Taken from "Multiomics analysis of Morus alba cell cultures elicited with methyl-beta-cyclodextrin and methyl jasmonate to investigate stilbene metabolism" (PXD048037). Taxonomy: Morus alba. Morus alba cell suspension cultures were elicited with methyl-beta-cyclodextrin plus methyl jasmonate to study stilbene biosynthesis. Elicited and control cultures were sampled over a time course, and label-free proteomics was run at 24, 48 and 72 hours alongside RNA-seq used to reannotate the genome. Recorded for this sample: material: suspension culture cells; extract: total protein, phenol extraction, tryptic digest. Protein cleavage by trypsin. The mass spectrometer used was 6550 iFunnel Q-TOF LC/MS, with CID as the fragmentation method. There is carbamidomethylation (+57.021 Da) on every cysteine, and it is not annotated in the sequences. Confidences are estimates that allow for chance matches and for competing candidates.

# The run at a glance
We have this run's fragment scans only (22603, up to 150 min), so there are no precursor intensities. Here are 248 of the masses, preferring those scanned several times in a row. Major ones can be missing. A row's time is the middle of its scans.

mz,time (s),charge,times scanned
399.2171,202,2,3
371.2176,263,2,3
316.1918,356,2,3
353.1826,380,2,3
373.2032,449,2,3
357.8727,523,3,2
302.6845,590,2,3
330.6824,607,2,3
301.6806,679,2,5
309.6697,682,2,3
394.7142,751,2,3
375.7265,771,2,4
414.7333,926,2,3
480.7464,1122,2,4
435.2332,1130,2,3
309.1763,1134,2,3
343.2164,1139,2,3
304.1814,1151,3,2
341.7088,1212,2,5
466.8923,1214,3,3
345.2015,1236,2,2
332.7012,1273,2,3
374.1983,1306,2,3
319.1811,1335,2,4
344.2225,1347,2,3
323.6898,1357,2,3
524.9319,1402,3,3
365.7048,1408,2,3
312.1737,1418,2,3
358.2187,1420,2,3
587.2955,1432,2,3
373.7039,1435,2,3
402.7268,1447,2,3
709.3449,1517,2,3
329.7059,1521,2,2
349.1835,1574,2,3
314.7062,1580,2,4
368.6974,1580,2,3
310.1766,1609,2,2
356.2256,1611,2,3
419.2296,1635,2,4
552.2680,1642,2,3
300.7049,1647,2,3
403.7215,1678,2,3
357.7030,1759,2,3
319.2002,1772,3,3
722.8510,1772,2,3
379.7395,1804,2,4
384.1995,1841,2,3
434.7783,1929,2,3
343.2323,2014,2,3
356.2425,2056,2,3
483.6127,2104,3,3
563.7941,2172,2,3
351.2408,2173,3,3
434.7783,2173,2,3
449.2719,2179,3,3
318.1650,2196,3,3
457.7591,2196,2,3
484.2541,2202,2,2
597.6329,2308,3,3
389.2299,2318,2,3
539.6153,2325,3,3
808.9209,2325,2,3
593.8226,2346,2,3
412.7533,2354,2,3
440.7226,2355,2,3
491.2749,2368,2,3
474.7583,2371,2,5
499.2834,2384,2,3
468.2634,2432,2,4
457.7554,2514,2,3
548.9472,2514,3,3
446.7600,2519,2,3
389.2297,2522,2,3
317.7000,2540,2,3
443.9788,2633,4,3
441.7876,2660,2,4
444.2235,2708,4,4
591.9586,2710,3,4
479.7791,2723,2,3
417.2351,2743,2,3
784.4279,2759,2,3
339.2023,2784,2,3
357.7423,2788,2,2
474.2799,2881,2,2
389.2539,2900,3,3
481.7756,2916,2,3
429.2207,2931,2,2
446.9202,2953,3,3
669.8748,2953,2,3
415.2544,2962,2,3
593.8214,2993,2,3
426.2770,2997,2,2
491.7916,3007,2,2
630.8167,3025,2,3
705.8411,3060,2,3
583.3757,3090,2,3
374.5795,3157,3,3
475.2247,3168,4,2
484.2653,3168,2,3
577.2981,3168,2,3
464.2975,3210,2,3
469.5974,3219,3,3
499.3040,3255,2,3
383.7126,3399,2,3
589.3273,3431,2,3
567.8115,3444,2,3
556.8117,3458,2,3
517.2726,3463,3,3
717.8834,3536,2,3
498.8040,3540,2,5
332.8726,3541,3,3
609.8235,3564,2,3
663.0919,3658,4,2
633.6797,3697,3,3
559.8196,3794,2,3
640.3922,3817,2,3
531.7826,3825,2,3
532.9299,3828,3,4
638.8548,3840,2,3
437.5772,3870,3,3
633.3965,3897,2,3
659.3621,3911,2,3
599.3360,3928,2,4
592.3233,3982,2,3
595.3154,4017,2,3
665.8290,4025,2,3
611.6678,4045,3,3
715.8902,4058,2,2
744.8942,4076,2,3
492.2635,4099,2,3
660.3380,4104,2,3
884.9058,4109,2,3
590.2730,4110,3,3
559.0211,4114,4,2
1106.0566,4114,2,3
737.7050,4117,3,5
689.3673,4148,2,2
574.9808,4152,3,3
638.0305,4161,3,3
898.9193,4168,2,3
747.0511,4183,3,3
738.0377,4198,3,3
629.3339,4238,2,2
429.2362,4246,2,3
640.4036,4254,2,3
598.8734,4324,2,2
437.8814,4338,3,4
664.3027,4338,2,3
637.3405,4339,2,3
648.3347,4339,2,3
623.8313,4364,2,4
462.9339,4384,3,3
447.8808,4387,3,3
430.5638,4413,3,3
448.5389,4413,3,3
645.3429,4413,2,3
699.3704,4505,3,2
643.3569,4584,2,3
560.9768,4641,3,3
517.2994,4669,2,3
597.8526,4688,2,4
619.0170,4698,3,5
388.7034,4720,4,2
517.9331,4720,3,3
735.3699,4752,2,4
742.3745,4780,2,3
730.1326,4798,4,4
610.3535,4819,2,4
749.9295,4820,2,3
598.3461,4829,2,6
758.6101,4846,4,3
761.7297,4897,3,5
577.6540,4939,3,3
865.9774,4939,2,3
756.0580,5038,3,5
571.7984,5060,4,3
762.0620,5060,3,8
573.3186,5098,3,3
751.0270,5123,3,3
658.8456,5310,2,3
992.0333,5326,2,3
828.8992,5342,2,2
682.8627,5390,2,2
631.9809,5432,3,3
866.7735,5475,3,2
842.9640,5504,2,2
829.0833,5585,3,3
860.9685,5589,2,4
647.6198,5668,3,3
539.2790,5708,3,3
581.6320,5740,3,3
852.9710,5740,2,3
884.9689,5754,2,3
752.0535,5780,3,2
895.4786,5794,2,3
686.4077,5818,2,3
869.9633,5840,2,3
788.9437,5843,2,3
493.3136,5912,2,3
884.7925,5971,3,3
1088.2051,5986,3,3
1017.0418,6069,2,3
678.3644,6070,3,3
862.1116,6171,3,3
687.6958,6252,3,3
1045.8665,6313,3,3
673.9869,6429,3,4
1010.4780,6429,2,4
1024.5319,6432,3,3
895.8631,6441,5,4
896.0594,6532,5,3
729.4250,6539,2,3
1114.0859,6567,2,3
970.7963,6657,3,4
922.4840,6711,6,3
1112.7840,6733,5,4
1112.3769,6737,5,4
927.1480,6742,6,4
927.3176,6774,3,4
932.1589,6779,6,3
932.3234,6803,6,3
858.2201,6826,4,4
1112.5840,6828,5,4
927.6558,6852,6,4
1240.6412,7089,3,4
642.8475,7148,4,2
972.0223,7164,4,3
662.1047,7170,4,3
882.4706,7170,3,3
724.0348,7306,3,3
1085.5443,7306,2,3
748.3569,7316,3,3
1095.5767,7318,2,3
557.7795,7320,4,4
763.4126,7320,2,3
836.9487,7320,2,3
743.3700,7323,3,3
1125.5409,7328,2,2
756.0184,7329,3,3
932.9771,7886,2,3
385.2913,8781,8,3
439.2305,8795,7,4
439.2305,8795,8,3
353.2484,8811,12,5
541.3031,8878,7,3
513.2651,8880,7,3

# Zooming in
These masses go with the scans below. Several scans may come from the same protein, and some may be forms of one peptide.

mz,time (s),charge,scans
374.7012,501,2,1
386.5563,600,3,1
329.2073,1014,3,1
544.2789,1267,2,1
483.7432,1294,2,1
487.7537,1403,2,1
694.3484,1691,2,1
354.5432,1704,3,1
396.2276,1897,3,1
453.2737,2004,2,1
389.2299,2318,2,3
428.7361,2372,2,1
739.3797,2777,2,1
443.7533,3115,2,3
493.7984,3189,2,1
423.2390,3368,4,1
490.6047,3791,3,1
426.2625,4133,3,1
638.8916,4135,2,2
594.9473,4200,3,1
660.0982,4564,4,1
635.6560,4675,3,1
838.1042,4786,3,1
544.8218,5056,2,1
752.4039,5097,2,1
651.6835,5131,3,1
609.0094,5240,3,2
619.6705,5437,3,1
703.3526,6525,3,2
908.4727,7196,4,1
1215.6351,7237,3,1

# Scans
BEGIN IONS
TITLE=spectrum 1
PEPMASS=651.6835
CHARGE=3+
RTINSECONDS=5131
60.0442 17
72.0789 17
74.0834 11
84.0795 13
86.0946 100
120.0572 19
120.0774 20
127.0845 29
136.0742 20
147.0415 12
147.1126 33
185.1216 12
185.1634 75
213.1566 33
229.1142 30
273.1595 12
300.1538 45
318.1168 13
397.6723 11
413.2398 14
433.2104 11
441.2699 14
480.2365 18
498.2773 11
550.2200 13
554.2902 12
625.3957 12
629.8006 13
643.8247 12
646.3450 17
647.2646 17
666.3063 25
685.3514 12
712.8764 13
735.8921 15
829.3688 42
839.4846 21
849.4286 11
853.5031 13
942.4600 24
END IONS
Interpreted peaks:
- y1, 147.1126
- y4, 480.2365
- y6, 666.3063
- y7, 829.3688
- y8, 942.4600
- b2, 213.1566
- b4, 441.2699
- b6, 625.3957
- a2, 185.1634
- internal-DLA, 300.1538
- internal-DLAL, 413.2398
- Imm-S, 60.0442
- Imm-V, 72.0789
- Imm-K-NH3, 84.0795
- Imm-L/I, 86.0946
- Imm-Y, 136.0742
Candidate: LVDLALASGK(carb)IYEGEGFK
How sure: tentative

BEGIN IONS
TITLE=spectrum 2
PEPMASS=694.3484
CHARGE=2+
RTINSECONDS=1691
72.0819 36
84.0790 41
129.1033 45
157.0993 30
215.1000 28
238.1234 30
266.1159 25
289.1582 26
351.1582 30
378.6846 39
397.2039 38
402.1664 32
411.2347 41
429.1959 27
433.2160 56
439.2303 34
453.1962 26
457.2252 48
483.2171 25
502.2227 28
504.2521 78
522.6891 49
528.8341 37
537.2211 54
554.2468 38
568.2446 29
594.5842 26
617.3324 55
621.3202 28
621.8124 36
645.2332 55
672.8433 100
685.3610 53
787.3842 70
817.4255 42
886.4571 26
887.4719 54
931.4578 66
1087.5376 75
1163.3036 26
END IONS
Interpreted peaks:
- y3, 289.1582
- y5, 433.2160
- y6, 504.2521
- y7, 617.3324
- y10, 931.4578
- y12, 1087.5376
- y10-H2O++, 457.2252
- y13-NH3++, 621.3202
- b4-H2O, 439.2303
- b5-H2O, 554.2468
- Imm-V, 72.0819
Candidate: EK(carb)GVDAQIASGGGR
How sure: speculative

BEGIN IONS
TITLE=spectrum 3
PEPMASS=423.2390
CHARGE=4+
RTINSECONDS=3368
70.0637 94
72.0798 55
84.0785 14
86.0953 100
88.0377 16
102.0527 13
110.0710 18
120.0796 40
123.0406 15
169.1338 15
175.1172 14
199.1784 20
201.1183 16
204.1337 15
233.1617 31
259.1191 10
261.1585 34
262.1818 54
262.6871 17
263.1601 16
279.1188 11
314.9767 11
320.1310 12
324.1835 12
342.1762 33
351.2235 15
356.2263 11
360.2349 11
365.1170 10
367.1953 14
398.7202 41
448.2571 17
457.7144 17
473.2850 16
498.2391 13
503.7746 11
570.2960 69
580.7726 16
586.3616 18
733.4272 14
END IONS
Interpreted peaks:
- y1, 175.1172
- y5++, 342.1762
- y6++, 398.7202
- y7++, 448.2571
- y9++, 570.2960
- y8-H2O++, 503.7746
- a2, 199.1784
- Imm-P, 70.0637
- Imm-V, 72.0798
- Imm-K-NH3, 84.0785
- Imm-L/I, 86.0953
- Imm-D, 88.0377
- Imm-E, 102.0527
- Imm-H, 110.0710
Candidate: LLQPVDEVLNEHKR
How sure: good

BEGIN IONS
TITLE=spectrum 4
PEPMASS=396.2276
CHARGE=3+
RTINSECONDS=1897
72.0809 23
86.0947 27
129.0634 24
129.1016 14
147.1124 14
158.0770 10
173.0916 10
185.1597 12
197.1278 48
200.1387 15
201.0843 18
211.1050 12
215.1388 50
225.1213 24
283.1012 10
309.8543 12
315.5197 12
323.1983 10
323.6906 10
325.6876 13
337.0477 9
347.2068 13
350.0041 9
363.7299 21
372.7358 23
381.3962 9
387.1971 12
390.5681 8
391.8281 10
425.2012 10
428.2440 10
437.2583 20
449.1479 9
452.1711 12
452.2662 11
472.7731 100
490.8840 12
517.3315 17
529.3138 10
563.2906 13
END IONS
Interpreted peaks:
- y1, 147.1124
- y4, 517.3315
- y5++, 323.1983
- y6++, 372.7358
- y7++, 437.2583
- y8++, 472.7731
- y8+++, 315.5197
- y9++, 529.3138
- y1-H2O, 129.1016
- y6-H2O++, 363.7299
- y7-H2O++, 428.2440
- b2-H2O, 225.1213
- b4-H2O, 425.2012
- a2, 215.1388
- internal-AE-CO, 173.0916
- internal-AE, 201.0843
- Imm-V, 72.0809
- Imm-L/I, 86.0947
Candidate: EIAEVQELKK
How sure: firm

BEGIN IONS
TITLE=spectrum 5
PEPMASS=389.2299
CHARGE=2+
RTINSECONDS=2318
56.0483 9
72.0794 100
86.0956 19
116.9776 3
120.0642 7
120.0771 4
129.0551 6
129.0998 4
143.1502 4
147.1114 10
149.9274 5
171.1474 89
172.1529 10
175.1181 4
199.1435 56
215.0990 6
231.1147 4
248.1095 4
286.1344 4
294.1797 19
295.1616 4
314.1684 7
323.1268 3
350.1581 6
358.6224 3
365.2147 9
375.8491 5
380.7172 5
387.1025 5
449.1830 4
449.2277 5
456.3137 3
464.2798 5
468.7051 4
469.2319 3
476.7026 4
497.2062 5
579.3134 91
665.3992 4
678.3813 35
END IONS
Interpreted peaks:
- y1, 147.1114
- y2, 294.1797
- y3, 365.2147
- y4, 464.2798
- y5, 579.3134
- y6, 678.3813
- b2, 199.1435
- b3, 314.1684
- y1-H2O, 129.0998
- a2, 171.1474
- precursor-NH3++, 380.7172
- internal-VD, 215.0990
- Imm-V, 72.0794
- Imm-F, 120.0771
- a2 iso1, 172.1529
Candidate: VVDVAFK
How sure: firm

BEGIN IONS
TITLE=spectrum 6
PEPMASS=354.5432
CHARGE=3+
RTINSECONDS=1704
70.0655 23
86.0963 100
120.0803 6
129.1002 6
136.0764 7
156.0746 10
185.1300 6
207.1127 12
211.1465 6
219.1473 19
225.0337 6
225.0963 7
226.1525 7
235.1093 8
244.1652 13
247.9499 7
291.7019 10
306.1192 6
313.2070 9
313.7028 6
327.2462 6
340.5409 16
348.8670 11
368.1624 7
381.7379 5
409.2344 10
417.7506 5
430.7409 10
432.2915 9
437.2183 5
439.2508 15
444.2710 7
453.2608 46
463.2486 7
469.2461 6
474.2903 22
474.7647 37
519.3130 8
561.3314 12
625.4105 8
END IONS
Interpreted peaks:
- y2, 244.1652
- y5, 625.4105
- y5++, 313.2070
- y6++, 381.7379
- y7++, 439.2508
- y8++, 474.7647
- b2, 185.1300
- b4, 437.2183
- y7-NH3++, 430.7409
- precursor-NH3+++, 348.8670
- internal-LP, 211.1465
- Imm-P, 70.0655
- Imm-L/I, 86.0963
Candidate: LADHPK(carb)LPK
How sure: fair
Alternative assignments: LADHPKLPK(carb) (speculative)
The site of the modification is ambiguous.

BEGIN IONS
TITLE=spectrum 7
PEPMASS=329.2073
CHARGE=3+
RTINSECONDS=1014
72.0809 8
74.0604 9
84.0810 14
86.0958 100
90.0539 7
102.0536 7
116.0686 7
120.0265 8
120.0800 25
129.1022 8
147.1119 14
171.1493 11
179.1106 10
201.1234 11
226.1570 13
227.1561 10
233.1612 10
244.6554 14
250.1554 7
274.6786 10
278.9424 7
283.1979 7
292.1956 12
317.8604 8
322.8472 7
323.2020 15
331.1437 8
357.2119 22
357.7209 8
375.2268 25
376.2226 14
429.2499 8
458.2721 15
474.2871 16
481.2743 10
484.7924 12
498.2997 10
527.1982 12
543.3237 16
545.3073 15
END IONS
Interpreted peaks:
- y1, 147.1119
- y1++, 74.0604
- y3, 375.2268
- y4++, 244.6554
- y7++, 429.2499
- b2, 226.1570
- b4, 498.2997
- y1-H2O, 129.1022
- y3-H2O, 357.2119
- y3-H2O++, 179.1106
- b4-NH3, 481.2743
- precursor-H2O+++, 323.2020
- Imm-V, 72.0809
- Imm-K-NH3, 84.0810
- Imm-L/I, 86.0958
- Imm-E, 102.0536
Candidate: KPK(carb)TIEVK
How sure: tentative
Alternative assignments: K(carb)PKTIEVK (speculative)
The site of the modification is ambiguous.

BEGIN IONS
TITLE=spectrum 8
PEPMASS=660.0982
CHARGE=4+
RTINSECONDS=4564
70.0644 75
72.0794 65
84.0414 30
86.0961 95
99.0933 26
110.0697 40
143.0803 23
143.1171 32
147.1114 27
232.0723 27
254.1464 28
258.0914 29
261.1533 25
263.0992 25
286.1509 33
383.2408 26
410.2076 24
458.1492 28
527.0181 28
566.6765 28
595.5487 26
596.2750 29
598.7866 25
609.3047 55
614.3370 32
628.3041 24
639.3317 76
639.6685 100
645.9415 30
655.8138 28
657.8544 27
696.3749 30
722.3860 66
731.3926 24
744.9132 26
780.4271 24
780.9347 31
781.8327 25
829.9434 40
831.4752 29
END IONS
Interpreted peaks:
- y1, 147.1114
- y3, 383.2408
- y13++, 744.9132
- y14++, 780.4271
- y15++, 829.9434
- y17+++, 639.3317
- b6, 609.3047
- b7, 722.3860
- internal-PC, 258.0914
- Imm-P, 70.0644
- Imm-V, 72.0794
- Imm-L/I, 86.0961
- Imm-H, 110.0697
- y17+++ iso1, 639.6685
- y14++ iso1, 780.9347
Candidate: TAHELGIPCVAVYSTIDKDALHVK
How sure: good

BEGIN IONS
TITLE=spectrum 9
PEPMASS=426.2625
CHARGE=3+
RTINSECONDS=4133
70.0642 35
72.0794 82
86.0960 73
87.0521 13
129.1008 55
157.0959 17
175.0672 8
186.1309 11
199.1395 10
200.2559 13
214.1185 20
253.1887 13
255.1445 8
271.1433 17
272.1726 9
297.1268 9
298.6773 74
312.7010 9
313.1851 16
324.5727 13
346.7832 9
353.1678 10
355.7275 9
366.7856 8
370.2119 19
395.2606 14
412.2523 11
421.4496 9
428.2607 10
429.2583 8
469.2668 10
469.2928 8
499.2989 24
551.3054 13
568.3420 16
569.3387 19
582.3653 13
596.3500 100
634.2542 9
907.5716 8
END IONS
Interpreted peaks:
- y2, 272.1726
- y4, 428.2607
- y5, 499.2989
- y6, 596.3500
- y6++, 298.6773
- y9, 907.5716
- b2, 157.0959
- b3, 271.1433
- b4, 370.2119
- b6, 568.3420
- y2-NH3, 255.1445
- a2, 129.1008
- internal-VN, 214.1185
- internal-VNV, 313.1851
- internal-VNVV, 412.2523
- Imm-P, 70.0642
- Imm-V, 72.0794
- Imm-L/I, 86.0960
Candidate: GVNVVVIPAGVPR
How sure: firm

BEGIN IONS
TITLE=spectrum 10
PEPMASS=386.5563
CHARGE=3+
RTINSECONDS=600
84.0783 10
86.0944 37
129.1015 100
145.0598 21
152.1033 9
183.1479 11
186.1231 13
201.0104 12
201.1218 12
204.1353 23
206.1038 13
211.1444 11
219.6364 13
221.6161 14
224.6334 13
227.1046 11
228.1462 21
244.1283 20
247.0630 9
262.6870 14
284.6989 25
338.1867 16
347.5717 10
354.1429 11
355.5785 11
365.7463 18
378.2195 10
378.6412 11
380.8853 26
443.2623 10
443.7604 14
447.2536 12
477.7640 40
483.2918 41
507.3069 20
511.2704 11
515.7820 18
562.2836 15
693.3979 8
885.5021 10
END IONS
Interpreted peaks:
- y2, 204.1353
- y4, 447.2536
- y5, 562.2836
- y6++, 338.1867
- y8, 885.5021
- y8++, 443.2623
- y9++, 507.3069
- b2, 145.0598
- b5, 483.2918
- b9++, 477.7640
- y1-H2O, 129.1015
- y2-H2O, 186.1231
- b7-H2O, 693.3979
- precursor-NH3+++, 380.8853
- Imm-L/I, 86.0944
Candidate: SGKPLLDKDGK
How sure: firm

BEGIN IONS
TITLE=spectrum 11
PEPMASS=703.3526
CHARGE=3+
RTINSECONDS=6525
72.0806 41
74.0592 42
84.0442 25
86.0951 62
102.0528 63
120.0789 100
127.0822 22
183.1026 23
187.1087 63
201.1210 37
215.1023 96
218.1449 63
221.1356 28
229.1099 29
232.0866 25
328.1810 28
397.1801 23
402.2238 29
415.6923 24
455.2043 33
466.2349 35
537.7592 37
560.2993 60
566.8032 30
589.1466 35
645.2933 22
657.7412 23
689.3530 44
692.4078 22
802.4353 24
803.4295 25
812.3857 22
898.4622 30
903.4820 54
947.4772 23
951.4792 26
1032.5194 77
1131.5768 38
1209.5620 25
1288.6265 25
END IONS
Interpreted peaks:
- y1++, 74.0592
- y5, 560.2993
- y6, 689.3530
- y7, 802.4353
- y8, 903.4820
- y9, 1032.5194
- y10, 1131.5768
- y18++, 947.4772
- b2, 215.1023
- b3, 328.1810
- y2-NH3, 201.1210
- b9-H2O, 812.3857
- b13-H2O, 1288.6265
- a2, 187.1087
- Imm-V, 72.0806
- Imm-E-H2O, 84.0442
- Imm-L/I, 86.0951
- Imm-F, 120.0789
Candidate: DVLDGSSVGFVETLENDLAK
How sure: good

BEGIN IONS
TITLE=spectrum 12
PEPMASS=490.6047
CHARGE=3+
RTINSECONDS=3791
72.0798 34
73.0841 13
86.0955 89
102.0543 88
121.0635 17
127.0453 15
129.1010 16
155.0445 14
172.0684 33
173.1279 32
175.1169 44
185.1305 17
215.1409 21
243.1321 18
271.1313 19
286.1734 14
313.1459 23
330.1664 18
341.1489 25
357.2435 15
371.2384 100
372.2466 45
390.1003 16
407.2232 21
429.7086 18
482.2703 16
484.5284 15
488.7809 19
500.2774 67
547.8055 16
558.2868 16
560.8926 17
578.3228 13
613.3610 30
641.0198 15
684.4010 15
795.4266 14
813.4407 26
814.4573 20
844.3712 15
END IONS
Interpreted peaks:
- y1, 175.1169
- y3, 371.2384
- y4, 500.2774
- y5, 613.3610
- y6, 684.4010
- y7, 813.4407
- y7++, 407.2232
- b2, 172.0684
- b6, 558.2868
- y4-H2O, 482.2703
- y7-H2O, 795.4266
- y10-H2O++, 547.8055
- b2-NH3, 155.0445
- b4-NH3, 341.1489
- internal-LE, 243.1321
- internal-SVV, 286.1734
- Imm-V, 72.0798
- Imm-L/I, 86.0955
- Imm-E, 102.0543
Candidate: GNSVVTVEALEPVR
How sure: firm

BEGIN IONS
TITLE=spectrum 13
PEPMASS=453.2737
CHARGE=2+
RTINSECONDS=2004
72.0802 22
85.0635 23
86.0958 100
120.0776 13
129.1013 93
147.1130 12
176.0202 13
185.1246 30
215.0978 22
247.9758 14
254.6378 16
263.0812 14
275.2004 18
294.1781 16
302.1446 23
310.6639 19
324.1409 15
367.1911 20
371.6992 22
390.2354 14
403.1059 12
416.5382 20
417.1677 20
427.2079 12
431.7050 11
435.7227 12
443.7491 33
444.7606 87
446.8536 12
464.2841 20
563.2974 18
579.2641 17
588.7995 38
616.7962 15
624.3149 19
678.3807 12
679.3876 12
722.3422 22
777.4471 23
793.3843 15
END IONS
Against scan 5, this peptide measures about 128.09 Da heavier. Shared peaks include that scan's y1, y2, y4 and y6.
Interpreted peaks:
- y1, 147.1130
- y2, 294.1781
- y4, 464.2841
- y6, 678.3807
- y7, 777.4471
- y1-H2O, 129.1013
- precursor-NH3++, 444.7606
- Imm-V, 72.0802
Candidate: KVVDVAFK
How sure: firm

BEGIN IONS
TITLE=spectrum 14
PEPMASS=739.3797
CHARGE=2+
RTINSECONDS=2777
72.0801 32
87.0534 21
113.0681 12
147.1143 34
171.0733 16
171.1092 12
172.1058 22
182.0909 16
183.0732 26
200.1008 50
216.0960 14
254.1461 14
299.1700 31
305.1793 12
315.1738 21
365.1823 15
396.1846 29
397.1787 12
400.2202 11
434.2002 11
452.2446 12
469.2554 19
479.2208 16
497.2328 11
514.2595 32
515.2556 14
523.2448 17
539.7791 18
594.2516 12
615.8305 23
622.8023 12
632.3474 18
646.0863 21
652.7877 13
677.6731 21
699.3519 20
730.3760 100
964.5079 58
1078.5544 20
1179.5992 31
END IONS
Interpreted peaks: no ion series assigned
Candidate: not identified

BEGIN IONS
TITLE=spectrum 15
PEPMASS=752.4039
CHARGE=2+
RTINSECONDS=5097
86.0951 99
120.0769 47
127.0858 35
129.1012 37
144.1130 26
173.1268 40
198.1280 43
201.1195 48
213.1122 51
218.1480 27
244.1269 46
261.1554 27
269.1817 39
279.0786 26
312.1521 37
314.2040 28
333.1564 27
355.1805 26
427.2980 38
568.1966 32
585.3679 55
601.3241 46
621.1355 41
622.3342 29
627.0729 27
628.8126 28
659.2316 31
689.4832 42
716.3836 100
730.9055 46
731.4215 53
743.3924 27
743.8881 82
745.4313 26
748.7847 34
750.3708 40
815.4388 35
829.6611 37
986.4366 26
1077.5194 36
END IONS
Interpreted peaks: no ion series assigned
Candidate: unknown

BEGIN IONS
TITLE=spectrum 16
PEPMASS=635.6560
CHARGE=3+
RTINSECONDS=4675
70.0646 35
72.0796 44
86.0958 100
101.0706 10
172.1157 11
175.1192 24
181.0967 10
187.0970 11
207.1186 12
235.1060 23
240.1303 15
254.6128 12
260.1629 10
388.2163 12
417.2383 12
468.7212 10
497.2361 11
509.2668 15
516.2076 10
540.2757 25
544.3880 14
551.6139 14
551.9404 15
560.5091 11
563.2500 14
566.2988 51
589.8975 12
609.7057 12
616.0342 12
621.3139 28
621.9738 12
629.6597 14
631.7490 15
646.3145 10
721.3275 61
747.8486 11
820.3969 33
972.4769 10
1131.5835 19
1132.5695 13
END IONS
Interpreted peaks:
- y1, 175.1192
- y4, 563.2500
- y6, 721.3275
- y7, 820.3969
- y10, 1131.5835
- y10++, 566.2988
- b2, 235.1060
- b6, 646.3145
- b9, 972.4769
- y11-H2O++, 621.3139
- b5-NH3, 516.2076
- precursor-H2O+++, 629.6597
- internal-PSNLQ, 540.2757
- Imm-P, 70.0646
- Imm-V, 72.0796
- Imm-L/I, 86.0958
- Imm-Q, 101.0706
Candidate: FSPSNLQPTIVSASWDR
How sure: firm

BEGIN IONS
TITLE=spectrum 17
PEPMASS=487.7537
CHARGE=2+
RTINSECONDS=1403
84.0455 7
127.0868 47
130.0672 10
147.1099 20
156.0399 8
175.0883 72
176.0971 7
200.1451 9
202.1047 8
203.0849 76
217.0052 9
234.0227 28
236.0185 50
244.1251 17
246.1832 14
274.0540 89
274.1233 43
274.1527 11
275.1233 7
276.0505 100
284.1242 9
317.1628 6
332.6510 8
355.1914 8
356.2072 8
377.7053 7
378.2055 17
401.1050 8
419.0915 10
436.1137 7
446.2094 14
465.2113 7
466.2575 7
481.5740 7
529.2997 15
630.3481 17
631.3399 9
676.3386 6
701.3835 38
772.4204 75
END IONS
Interpreted peaks:
- y1, 147.1099
- y2, 246.1832
- y5, 529.2997
- y6, 630.3481
- y7, 701.3835
- y8, 772.4204
- b2, 203.0849
- b3, 274.1233
- b5, 446.2094
- y8-H2O++, 377.7053
- y8-NH3++, 378.2055
- a2, 175.0883
- internal-PAD, 284.1242
Candidate: AMAATPADVK
How sure: firm

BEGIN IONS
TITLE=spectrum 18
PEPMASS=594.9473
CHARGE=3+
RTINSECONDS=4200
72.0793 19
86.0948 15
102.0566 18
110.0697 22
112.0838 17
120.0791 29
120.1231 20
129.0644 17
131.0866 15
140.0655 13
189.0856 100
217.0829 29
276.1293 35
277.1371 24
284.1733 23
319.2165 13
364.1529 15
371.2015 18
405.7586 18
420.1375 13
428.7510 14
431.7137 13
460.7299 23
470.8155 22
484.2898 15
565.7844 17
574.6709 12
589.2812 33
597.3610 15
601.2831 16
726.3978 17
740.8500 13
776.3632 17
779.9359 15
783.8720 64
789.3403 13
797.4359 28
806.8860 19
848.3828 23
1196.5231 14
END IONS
Interpreted peaks:
- y2, 284.1733
- y3, 371.2015
- y4, 484.2898
- y5, 597.3610
- y6, 726.3978
- y7, 797.4359
- y13++, 783.8720
- y14++, 848.3828
- b2, 217.0829
- a2, 189.0856
- Imm-L/I, 86.0948
- Imm-H, 110.0697
- Imm-F, 120.0791
Candidate: SESDFQEYAELISHK
How sure: firm

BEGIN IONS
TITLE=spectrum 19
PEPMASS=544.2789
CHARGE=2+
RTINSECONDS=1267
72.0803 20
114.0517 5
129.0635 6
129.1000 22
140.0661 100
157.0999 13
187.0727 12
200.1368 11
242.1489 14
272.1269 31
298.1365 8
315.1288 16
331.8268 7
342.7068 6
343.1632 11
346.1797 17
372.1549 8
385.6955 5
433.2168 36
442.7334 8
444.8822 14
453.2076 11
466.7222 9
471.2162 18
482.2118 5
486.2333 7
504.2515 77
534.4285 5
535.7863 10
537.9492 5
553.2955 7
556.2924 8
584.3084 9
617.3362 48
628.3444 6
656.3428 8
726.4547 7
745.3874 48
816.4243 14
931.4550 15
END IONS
Interpreted peaks:
- y4, 346.1797
- y5, 433.2168
- y6, 504.2515
- y7, 617.3362
- y8, 745.3874
- y9, 816.4243
- y10, 931.4550
- b2, 157.0999
- b3, 272.1269
- b4, 343.1632
- b5, 471.2162
- b6, 584.3084
- y6-H2O, 486.2333
- b5-H2O, 453.2076
- a2, 129.1000
- internal-DA, 187.0727
- internal-QI, 242.1489
- internal-DAQ, 315.1288
- Imm-V, 72.0803
Candidate: GVDAQIASGGGR
How sure: firm

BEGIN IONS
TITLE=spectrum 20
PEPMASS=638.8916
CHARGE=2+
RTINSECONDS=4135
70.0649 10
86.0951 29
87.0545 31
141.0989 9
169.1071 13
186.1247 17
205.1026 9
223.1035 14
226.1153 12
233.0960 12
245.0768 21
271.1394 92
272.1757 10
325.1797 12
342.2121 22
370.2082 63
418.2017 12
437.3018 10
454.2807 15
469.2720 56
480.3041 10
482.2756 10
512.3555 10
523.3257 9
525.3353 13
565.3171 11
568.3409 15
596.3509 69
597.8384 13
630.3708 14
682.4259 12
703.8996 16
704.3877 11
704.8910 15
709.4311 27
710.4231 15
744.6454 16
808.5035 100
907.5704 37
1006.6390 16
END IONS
The same neutral mass as scan 9, at another charge and at about the same time. Recurring here: that scan's b3, b4, b6, y6 and y9.
Interpreted peaks:
- y6, 596.3509
- y7, 709.4311
- y8, 808.5035
- y9, 907.5704
- y10, 1006.6390
- b3, 271.1394
- b4, 370.2082
- b5, 469.2720
- b6, 568.3409
- y5-NH3, 482.2756
- a4, 342.2121
- precursor-NH3++, 630.3708
- Imm-P, 70.0649
- Imm-L/I, 86.0951
- Imm-N, 87.0545
Candidate: GVNVVVIPAGVPR
How sure: firm

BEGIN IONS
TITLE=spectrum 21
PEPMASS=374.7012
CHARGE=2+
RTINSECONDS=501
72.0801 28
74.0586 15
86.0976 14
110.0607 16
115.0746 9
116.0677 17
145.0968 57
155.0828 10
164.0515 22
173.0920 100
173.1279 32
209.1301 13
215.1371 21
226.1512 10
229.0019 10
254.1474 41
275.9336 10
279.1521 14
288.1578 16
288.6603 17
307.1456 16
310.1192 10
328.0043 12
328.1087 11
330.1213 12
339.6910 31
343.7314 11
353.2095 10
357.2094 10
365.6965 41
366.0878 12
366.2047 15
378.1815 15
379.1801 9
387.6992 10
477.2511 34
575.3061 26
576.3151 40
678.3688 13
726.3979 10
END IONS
Interpreted peaks:
- y2, 307.1456
- y3, 378.1815
- y4, 477.2511
- y5, 576.3151
- y5++, 288.6603
- b2, 173.0920
- b2-H2O, 155.0828
- b3-H2O, 254.1474
- a2, 145.0968
- precursor-H2O++, 365.6965
- Imm-V, 72.0801
- Imm-T, 74.0586
Candidate: ATVVACK
How sure: good

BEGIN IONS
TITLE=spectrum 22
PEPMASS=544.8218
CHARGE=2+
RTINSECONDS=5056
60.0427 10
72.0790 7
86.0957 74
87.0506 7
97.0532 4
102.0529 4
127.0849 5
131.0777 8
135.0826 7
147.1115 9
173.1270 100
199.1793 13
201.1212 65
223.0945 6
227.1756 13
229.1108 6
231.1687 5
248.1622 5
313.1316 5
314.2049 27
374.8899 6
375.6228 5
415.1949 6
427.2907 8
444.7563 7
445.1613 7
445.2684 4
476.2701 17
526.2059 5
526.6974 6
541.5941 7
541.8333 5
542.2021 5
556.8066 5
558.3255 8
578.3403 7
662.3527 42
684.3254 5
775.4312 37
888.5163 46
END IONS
Interpreted peaks:
- y1, 147.1115
- y2, 248.1622
- y4, 476.2701
- y5, 662.3527
- y6, 775.4312
- y7, 888.5163
- y7++, 444.7563
- b2, 201.1212
- b3, 314.2049
- b4, 427.2907
- a2, 173.1270
- internal-II-CO, 199.1793
- internal-II, 227.1756
- internal-LWD, 415.1949
- Imm-L/I, 86.0957
Candidate: SIILWDLTK
How sure: firm

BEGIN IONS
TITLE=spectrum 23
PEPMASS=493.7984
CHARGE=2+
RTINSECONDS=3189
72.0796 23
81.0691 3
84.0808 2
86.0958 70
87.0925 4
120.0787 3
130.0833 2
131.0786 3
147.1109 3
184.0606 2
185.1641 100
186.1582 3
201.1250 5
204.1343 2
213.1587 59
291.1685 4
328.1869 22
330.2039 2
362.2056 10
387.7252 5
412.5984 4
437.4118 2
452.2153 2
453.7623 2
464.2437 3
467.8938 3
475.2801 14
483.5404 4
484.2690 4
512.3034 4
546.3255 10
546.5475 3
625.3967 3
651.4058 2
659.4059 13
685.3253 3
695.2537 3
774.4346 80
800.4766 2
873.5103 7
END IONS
Interpreted peaks:
- y1, 147.1109
- y2, 204.1343
- y3, 291.1685
- y4, 362.2056
- y5, 475.2801
- y6, 546.3255
- y7, 659.4059
- y7++, 330.2039
- y8, 774.4346
- y8++, 387.7252
- y9, 873.5103
- b2, 213.1587
- b3, 328.1869
- b5, 512.3034
- b6, 625.3967
- a2, 185.1641
- Imm-V, 72.0796
- Imm-K-NH3, 84.0808
- Imm-L/I, 86.0958
Candidate: LVDLALASGK
How sure: firm

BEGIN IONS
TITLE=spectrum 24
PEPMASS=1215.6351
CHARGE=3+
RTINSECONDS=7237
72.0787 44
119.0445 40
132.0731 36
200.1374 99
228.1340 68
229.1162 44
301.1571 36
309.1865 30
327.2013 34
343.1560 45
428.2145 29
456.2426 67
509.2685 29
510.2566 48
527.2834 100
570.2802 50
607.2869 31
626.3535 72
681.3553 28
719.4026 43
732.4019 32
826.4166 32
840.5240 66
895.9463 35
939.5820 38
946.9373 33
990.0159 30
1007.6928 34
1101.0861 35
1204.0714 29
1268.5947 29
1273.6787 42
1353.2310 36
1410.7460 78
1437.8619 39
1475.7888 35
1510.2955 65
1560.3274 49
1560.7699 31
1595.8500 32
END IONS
Interpreted peaks: no ion series assigned
Candidate: no reliable match

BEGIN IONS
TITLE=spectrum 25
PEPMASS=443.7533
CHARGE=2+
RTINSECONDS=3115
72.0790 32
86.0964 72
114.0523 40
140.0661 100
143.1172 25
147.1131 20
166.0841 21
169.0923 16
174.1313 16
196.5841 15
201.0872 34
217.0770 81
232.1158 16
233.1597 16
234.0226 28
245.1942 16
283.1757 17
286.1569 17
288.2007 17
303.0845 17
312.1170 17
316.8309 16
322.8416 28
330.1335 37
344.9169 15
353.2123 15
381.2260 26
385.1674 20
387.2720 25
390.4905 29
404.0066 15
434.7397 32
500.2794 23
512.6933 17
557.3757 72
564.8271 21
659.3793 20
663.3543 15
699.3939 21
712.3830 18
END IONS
Interpreted peaks:
- y2, 288.2007
- y3, 387.2720
- y5, 557.3757
- b2, 201.0872
- b3, 330.1335
- b7, 712.3830
- b3-H2O, 312.1170
- precursor-H2O++, 434.7397
- Imm-V, 72.0790
- Imm-L/I, 86.0964
Candidate: (ac)-ASEGLVLR
How sure: firm

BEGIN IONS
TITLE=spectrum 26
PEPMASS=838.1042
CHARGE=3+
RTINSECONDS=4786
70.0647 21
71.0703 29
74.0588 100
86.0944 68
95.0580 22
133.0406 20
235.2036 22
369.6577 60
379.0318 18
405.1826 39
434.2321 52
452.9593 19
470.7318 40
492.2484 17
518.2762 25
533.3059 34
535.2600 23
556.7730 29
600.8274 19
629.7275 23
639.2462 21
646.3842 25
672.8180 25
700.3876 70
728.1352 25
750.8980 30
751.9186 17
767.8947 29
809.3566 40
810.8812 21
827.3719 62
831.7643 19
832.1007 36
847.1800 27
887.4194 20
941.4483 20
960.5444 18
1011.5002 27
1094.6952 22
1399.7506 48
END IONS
Interpreted peaks:
- y4, 434.2321
- y5, 533.3059
- y6, 646.3842
- b8, 827.3719
- b9++, 470.7318
- b10, 1011.5002
- b11++, 556.7730
- b8-H2O, 809.3566
- b8-H2O++, 405.1826
- b16-H2O++, 810.8812
- precursor-H2O+++, 832.1007
- Imm-P, 70.0647
- Imm-T, 74.0588
- Imm-L/I, 86.0944
Candidate: AHTDMVTAIATPIDNSDIIVTASR
How sure: good

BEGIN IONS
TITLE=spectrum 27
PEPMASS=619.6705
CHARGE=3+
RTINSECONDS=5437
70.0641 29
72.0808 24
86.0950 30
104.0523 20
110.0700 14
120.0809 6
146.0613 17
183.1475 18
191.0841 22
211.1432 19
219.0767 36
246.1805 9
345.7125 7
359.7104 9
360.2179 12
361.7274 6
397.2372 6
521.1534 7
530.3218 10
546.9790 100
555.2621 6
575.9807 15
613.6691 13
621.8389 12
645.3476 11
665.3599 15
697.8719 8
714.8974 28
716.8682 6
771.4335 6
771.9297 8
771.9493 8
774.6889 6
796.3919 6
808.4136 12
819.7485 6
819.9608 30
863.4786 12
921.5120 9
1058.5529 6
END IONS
Interpreted peaks:
- y2, 246.1805
- y3, 360.2179
- y5, 530.3218
- y6, 645.3476
- y7, 808.4136
- y8, 921.5120
- y9, 1058.5529
- y11++, 621.8389
- y12++, 665.3599
- y13++, 714.8974
- y14++, 771.4335
- y15++, 819.9608
- y15+++, 546.9790
- y16++, 863.4786
- b2, 219.0767
- a2, 191.0841
- precursor-H2O+++, 613.6691
- internal-PL-CO, 183.1475
- internal-PL, 211.1432
- Imm-P, 70.0641
- Imm-V, 72.0808
- Imm-L/I, 86.0950
- Imm-M, 104.0523
- Imm-H, 110.0700
- y14++ iso1, 771.9297
Candidate: MSPLVSALHLYDVANVK
How sure: firm

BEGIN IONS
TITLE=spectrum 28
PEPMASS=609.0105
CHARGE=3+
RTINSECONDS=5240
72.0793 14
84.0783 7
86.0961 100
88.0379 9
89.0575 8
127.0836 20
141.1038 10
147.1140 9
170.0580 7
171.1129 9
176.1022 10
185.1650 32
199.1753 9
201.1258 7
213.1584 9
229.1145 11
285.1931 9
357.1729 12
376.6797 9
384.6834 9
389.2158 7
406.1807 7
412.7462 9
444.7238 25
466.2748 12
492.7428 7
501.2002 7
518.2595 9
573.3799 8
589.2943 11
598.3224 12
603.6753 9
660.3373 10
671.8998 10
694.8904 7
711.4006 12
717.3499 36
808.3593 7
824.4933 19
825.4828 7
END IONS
Interpreted peaks:
- y1, 147.1140
- y4, 389.2158
- y5, 518.2595
- y6, 589.2943
- y7, 660.3373
- y8, 717.3499
- y9++, 444.7238
- b2, 229.1145
- b3, 357.1729
- b5, 598.3224
- b6, 711.4006
- b7, 824.4933
- a2, 201.1258
- internal-LK(carb), 285.1931
- Imm-L/I, 86.0961
Candidate: LDQLQLLLK(carb)GAAENGAK
How sure: good

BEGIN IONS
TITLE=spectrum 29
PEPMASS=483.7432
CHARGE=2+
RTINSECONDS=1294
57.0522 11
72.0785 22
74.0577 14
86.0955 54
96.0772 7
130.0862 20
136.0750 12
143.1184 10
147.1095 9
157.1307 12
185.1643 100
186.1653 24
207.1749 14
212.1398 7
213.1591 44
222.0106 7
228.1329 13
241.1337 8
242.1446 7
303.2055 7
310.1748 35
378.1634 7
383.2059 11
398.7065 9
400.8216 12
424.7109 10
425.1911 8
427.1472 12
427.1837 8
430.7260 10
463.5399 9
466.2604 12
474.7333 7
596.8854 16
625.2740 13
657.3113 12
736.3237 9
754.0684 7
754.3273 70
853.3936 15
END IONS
Interpreted peaks:
- y2, 310.1748
- y5, 625.2740
- y6, 754.3273
- y7, 853.3936
- b2, 213.1591
- b6, 657.3113
- y1-NH3, 130.0862
- y6-H2O, 736.3237
- a2, 185.1643
- precursor-H2O++, 474.7333
- Imm-V, 72.0785
- Imm-L/I, 86.0955
- Imm-Y, 136.0750
- a2 iso1, 186.1653
Candidate: LVEEADYK
How sure: firm

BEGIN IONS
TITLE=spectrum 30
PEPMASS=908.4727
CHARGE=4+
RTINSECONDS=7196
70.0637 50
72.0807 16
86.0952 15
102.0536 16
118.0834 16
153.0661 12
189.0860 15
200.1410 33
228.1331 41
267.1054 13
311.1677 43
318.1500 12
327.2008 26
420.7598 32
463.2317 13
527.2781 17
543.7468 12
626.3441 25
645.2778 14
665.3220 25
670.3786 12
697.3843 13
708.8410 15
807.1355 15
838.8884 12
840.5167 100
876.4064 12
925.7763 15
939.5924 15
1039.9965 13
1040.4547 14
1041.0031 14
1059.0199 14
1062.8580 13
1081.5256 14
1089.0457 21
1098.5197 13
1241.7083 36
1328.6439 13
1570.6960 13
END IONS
Interpreted peaks:
- y8, 840.5167
- y8++, 420.7598
- y9, 939.5924
- y12, 1241.7083
- b2, 228.1331
- b3, 327.2008
- b5, 527.2781
- b6, 626.3441
- b7, 697.3843
- a2, 200.1410
- internal-ST, 189.0860
- internal-NPV, 311.1677
- Imm-P, 70.0637
- Imm-V, 72.0807
- Imm-L/I, 86.0952
- Imm-E, 102.0536
Candidate: NLVEAVADNCPDAFIHIISNPVNSTVPIAAEVLK
How sure: tentative

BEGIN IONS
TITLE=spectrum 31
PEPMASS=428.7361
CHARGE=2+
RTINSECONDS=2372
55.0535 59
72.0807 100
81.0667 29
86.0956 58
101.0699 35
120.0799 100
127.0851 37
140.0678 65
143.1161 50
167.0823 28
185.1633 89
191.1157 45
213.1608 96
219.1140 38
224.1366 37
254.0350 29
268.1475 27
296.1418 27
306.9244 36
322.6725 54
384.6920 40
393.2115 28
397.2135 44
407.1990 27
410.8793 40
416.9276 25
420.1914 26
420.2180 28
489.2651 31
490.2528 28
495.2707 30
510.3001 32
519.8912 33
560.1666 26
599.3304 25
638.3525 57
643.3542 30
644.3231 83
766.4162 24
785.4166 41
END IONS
Interpreted peaks:
- y3, 397.2135
- y4, 510.3001
- y5, 638.3525
- y6, 785.4166
- y6++, 393.2115
- b2, 219.1140
- a2, 191.1157
- precursor-NH3++, 420.2180
- Imm-L/I, 86.0956
- Imm-Q, 101.0699
- Imm-F, 120.0799
Candidate: AFQLYSK
How sure: good

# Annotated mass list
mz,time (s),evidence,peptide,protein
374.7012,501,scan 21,ATVVACK,"2,3-bisphosphoglycerate-independent phosphoglycerate mutase (W9SCE4)"
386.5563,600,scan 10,SGKPLLDKDGK,"2,3-bisphosphoglycerate-independent phosphoglycerate mutase (W9SCE4)"
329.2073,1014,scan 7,KPK(carb)TIEVK (site uncertain),SHSP domain-containing protein (W9QZZ7)
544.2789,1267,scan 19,GVDAQIASGGGR,"2,3-bisphosphoglycerate-independent phosphoglycerate mutase (W9SCE4)"
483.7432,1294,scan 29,LVEEADYK,Eukaryotic translation initiation factor 3 subunit J (W9R339)
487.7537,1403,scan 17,AMAATPADVK,SHSP domain-containing protein (W9QZZ7)
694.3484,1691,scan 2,EK(carb)GVDAQIASGGGR (only a guess),"2,3-bisphosphoglycerate-independent phosphoglycerate mutase (W9SCE4), if the peptide is right"
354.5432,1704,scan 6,LADHPK(carb)LPK (site uncertain),"2,3-bisphosphoglycerate-independent phosphoglycerate mutase (W9SCE4)"
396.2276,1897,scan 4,EIAEVQELKK,"ATP synthase subunit d, mitochondrial (W9SNX9)"
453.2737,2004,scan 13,KVVDVAFK,"ATP synthase subunit d, mitochondrial (W9SNX9)"
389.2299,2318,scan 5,VVDVAFK,"ATP synthase subunit d, mitochondrial (W9SNX9)"
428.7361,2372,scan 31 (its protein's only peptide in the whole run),AFQLYSK,Oryzain alpha chain (W9SBZ5) (rests on one peptide)
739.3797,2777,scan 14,no label,-
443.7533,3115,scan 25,(ac)-ASEGLVLR,a variant or close relative of RACK1-like protein (A0A192GQJ1)
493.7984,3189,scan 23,LVDLALASGK,"2,3-bisphosphoglycerate-independent phosphoglycerate mutase (W9SCE4)"
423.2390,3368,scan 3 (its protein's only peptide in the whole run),LLQPVDEVLNEHKR,Branchpoint-bridging protein (W9RS15) (rests on one peptide)
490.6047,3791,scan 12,GNSVVTVEALEPVR,Small nuclear ribonucleoprotein G (W9RGQ3)
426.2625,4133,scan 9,GVNVVVIPAGVPR,Malate dehydrogenase (W9QNR6)
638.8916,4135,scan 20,GVNVVVIPAGVPR,Malate dehydrogenase (W9QNR6)
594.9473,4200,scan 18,SESDFQEYAELISHK,Eukaryotic translation initiation factor 3 subunit J (W9R339)
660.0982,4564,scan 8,TAHELGIPCVAVYSTIDKDALHVK,Biotin carboxylase (W9RVM8)
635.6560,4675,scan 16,FSPSNLQPTIVSASWDR,RACK1-like protein (A0A192GQJ1)
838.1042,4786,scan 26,AHTDMVTAIATPIDNSDIIVTASR,a variant or close relative of RACK1-like protein (A0A192GQJ1)
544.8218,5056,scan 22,SIILWDLTK,RACK1-like protein (A0A192GQJ1)
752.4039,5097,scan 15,no label,-
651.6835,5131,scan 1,LVDLALASGK(carb)IYEGEGFK (only a guess),"2,3-bisphosphoglycerate-independent phosphoglycerate mutase (W9SCE4), if the peptide is right"
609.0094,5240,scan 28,LDQLQLLLK(carb)GAAENGAK,"2,3-bisphosphoglycerate-independent phosphoglycerate mutase (W9SCE4)"
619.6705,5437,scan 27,MSPLVSALHLYDVANVK,Malate dehydrogenase (W9QNR6)
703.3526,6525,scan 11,DVLDGSSVGFVETLENDLAK,"2,3-bisphosphoglycerate-independent phosphoglycerate mutase (W9SCE4)"
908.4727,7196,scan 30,NLVEAVADNCPDAFIHIISNPVNSTVPIAAEVLK (uncertain),"Malate dehydrogenase (W9QNR6), if the peptide is right"
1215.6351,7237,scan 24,no label,-

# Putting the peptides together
- Scans 4, 5 and 13: 3 peptides of ATP synthase subunit d, mitochondrial (L484_014126, W9SNX9, Morus notabilis). These scans cover residues 7-14 and 127-136 of its 168 residues.
- Scans 6, 10, 11, 19, 21, 23 and 28: 7 peptides of 2,3-bisphosphoglycerate-independent phosphoglycerate mutase (L484_022764, W9SCE4, Morus notabilis). These scans cover residues 10-18, 100-109, 143-159, 171-190, 195-206, 440-446 and 484-494 of its 559 residues. Scans 1 and 2 may belong here too.
- Scans 7 and 17: 2 peptides of SHSP domain-containing protein (L484_003777, W9QZZ7, Morus notabilis). These scans cover residues 46-55 and 150-157 of its 159 residues.
- Scans 9, 20 and 27: 2 peptides of Malate dehydrogenase (L484_015952, W9QNR6, Morus notabilis). These scans cover residues 99-115 and 145-157 of its 396 residues. Scan 30 may belong here too.
- Scans 16, 22, 25 and 26: 4 peptides of RACK1-like protein (A0A192GQJ1, Morus notabilis) or of its close relatives.
- Scans 18 and 29: 2 peptides of Eukaryotic translation initiation factor 3 subunit J (L484_007913, W9R339, Morus notabilis). These scans cover residues 89-96 and 118-132 of its 219 residues.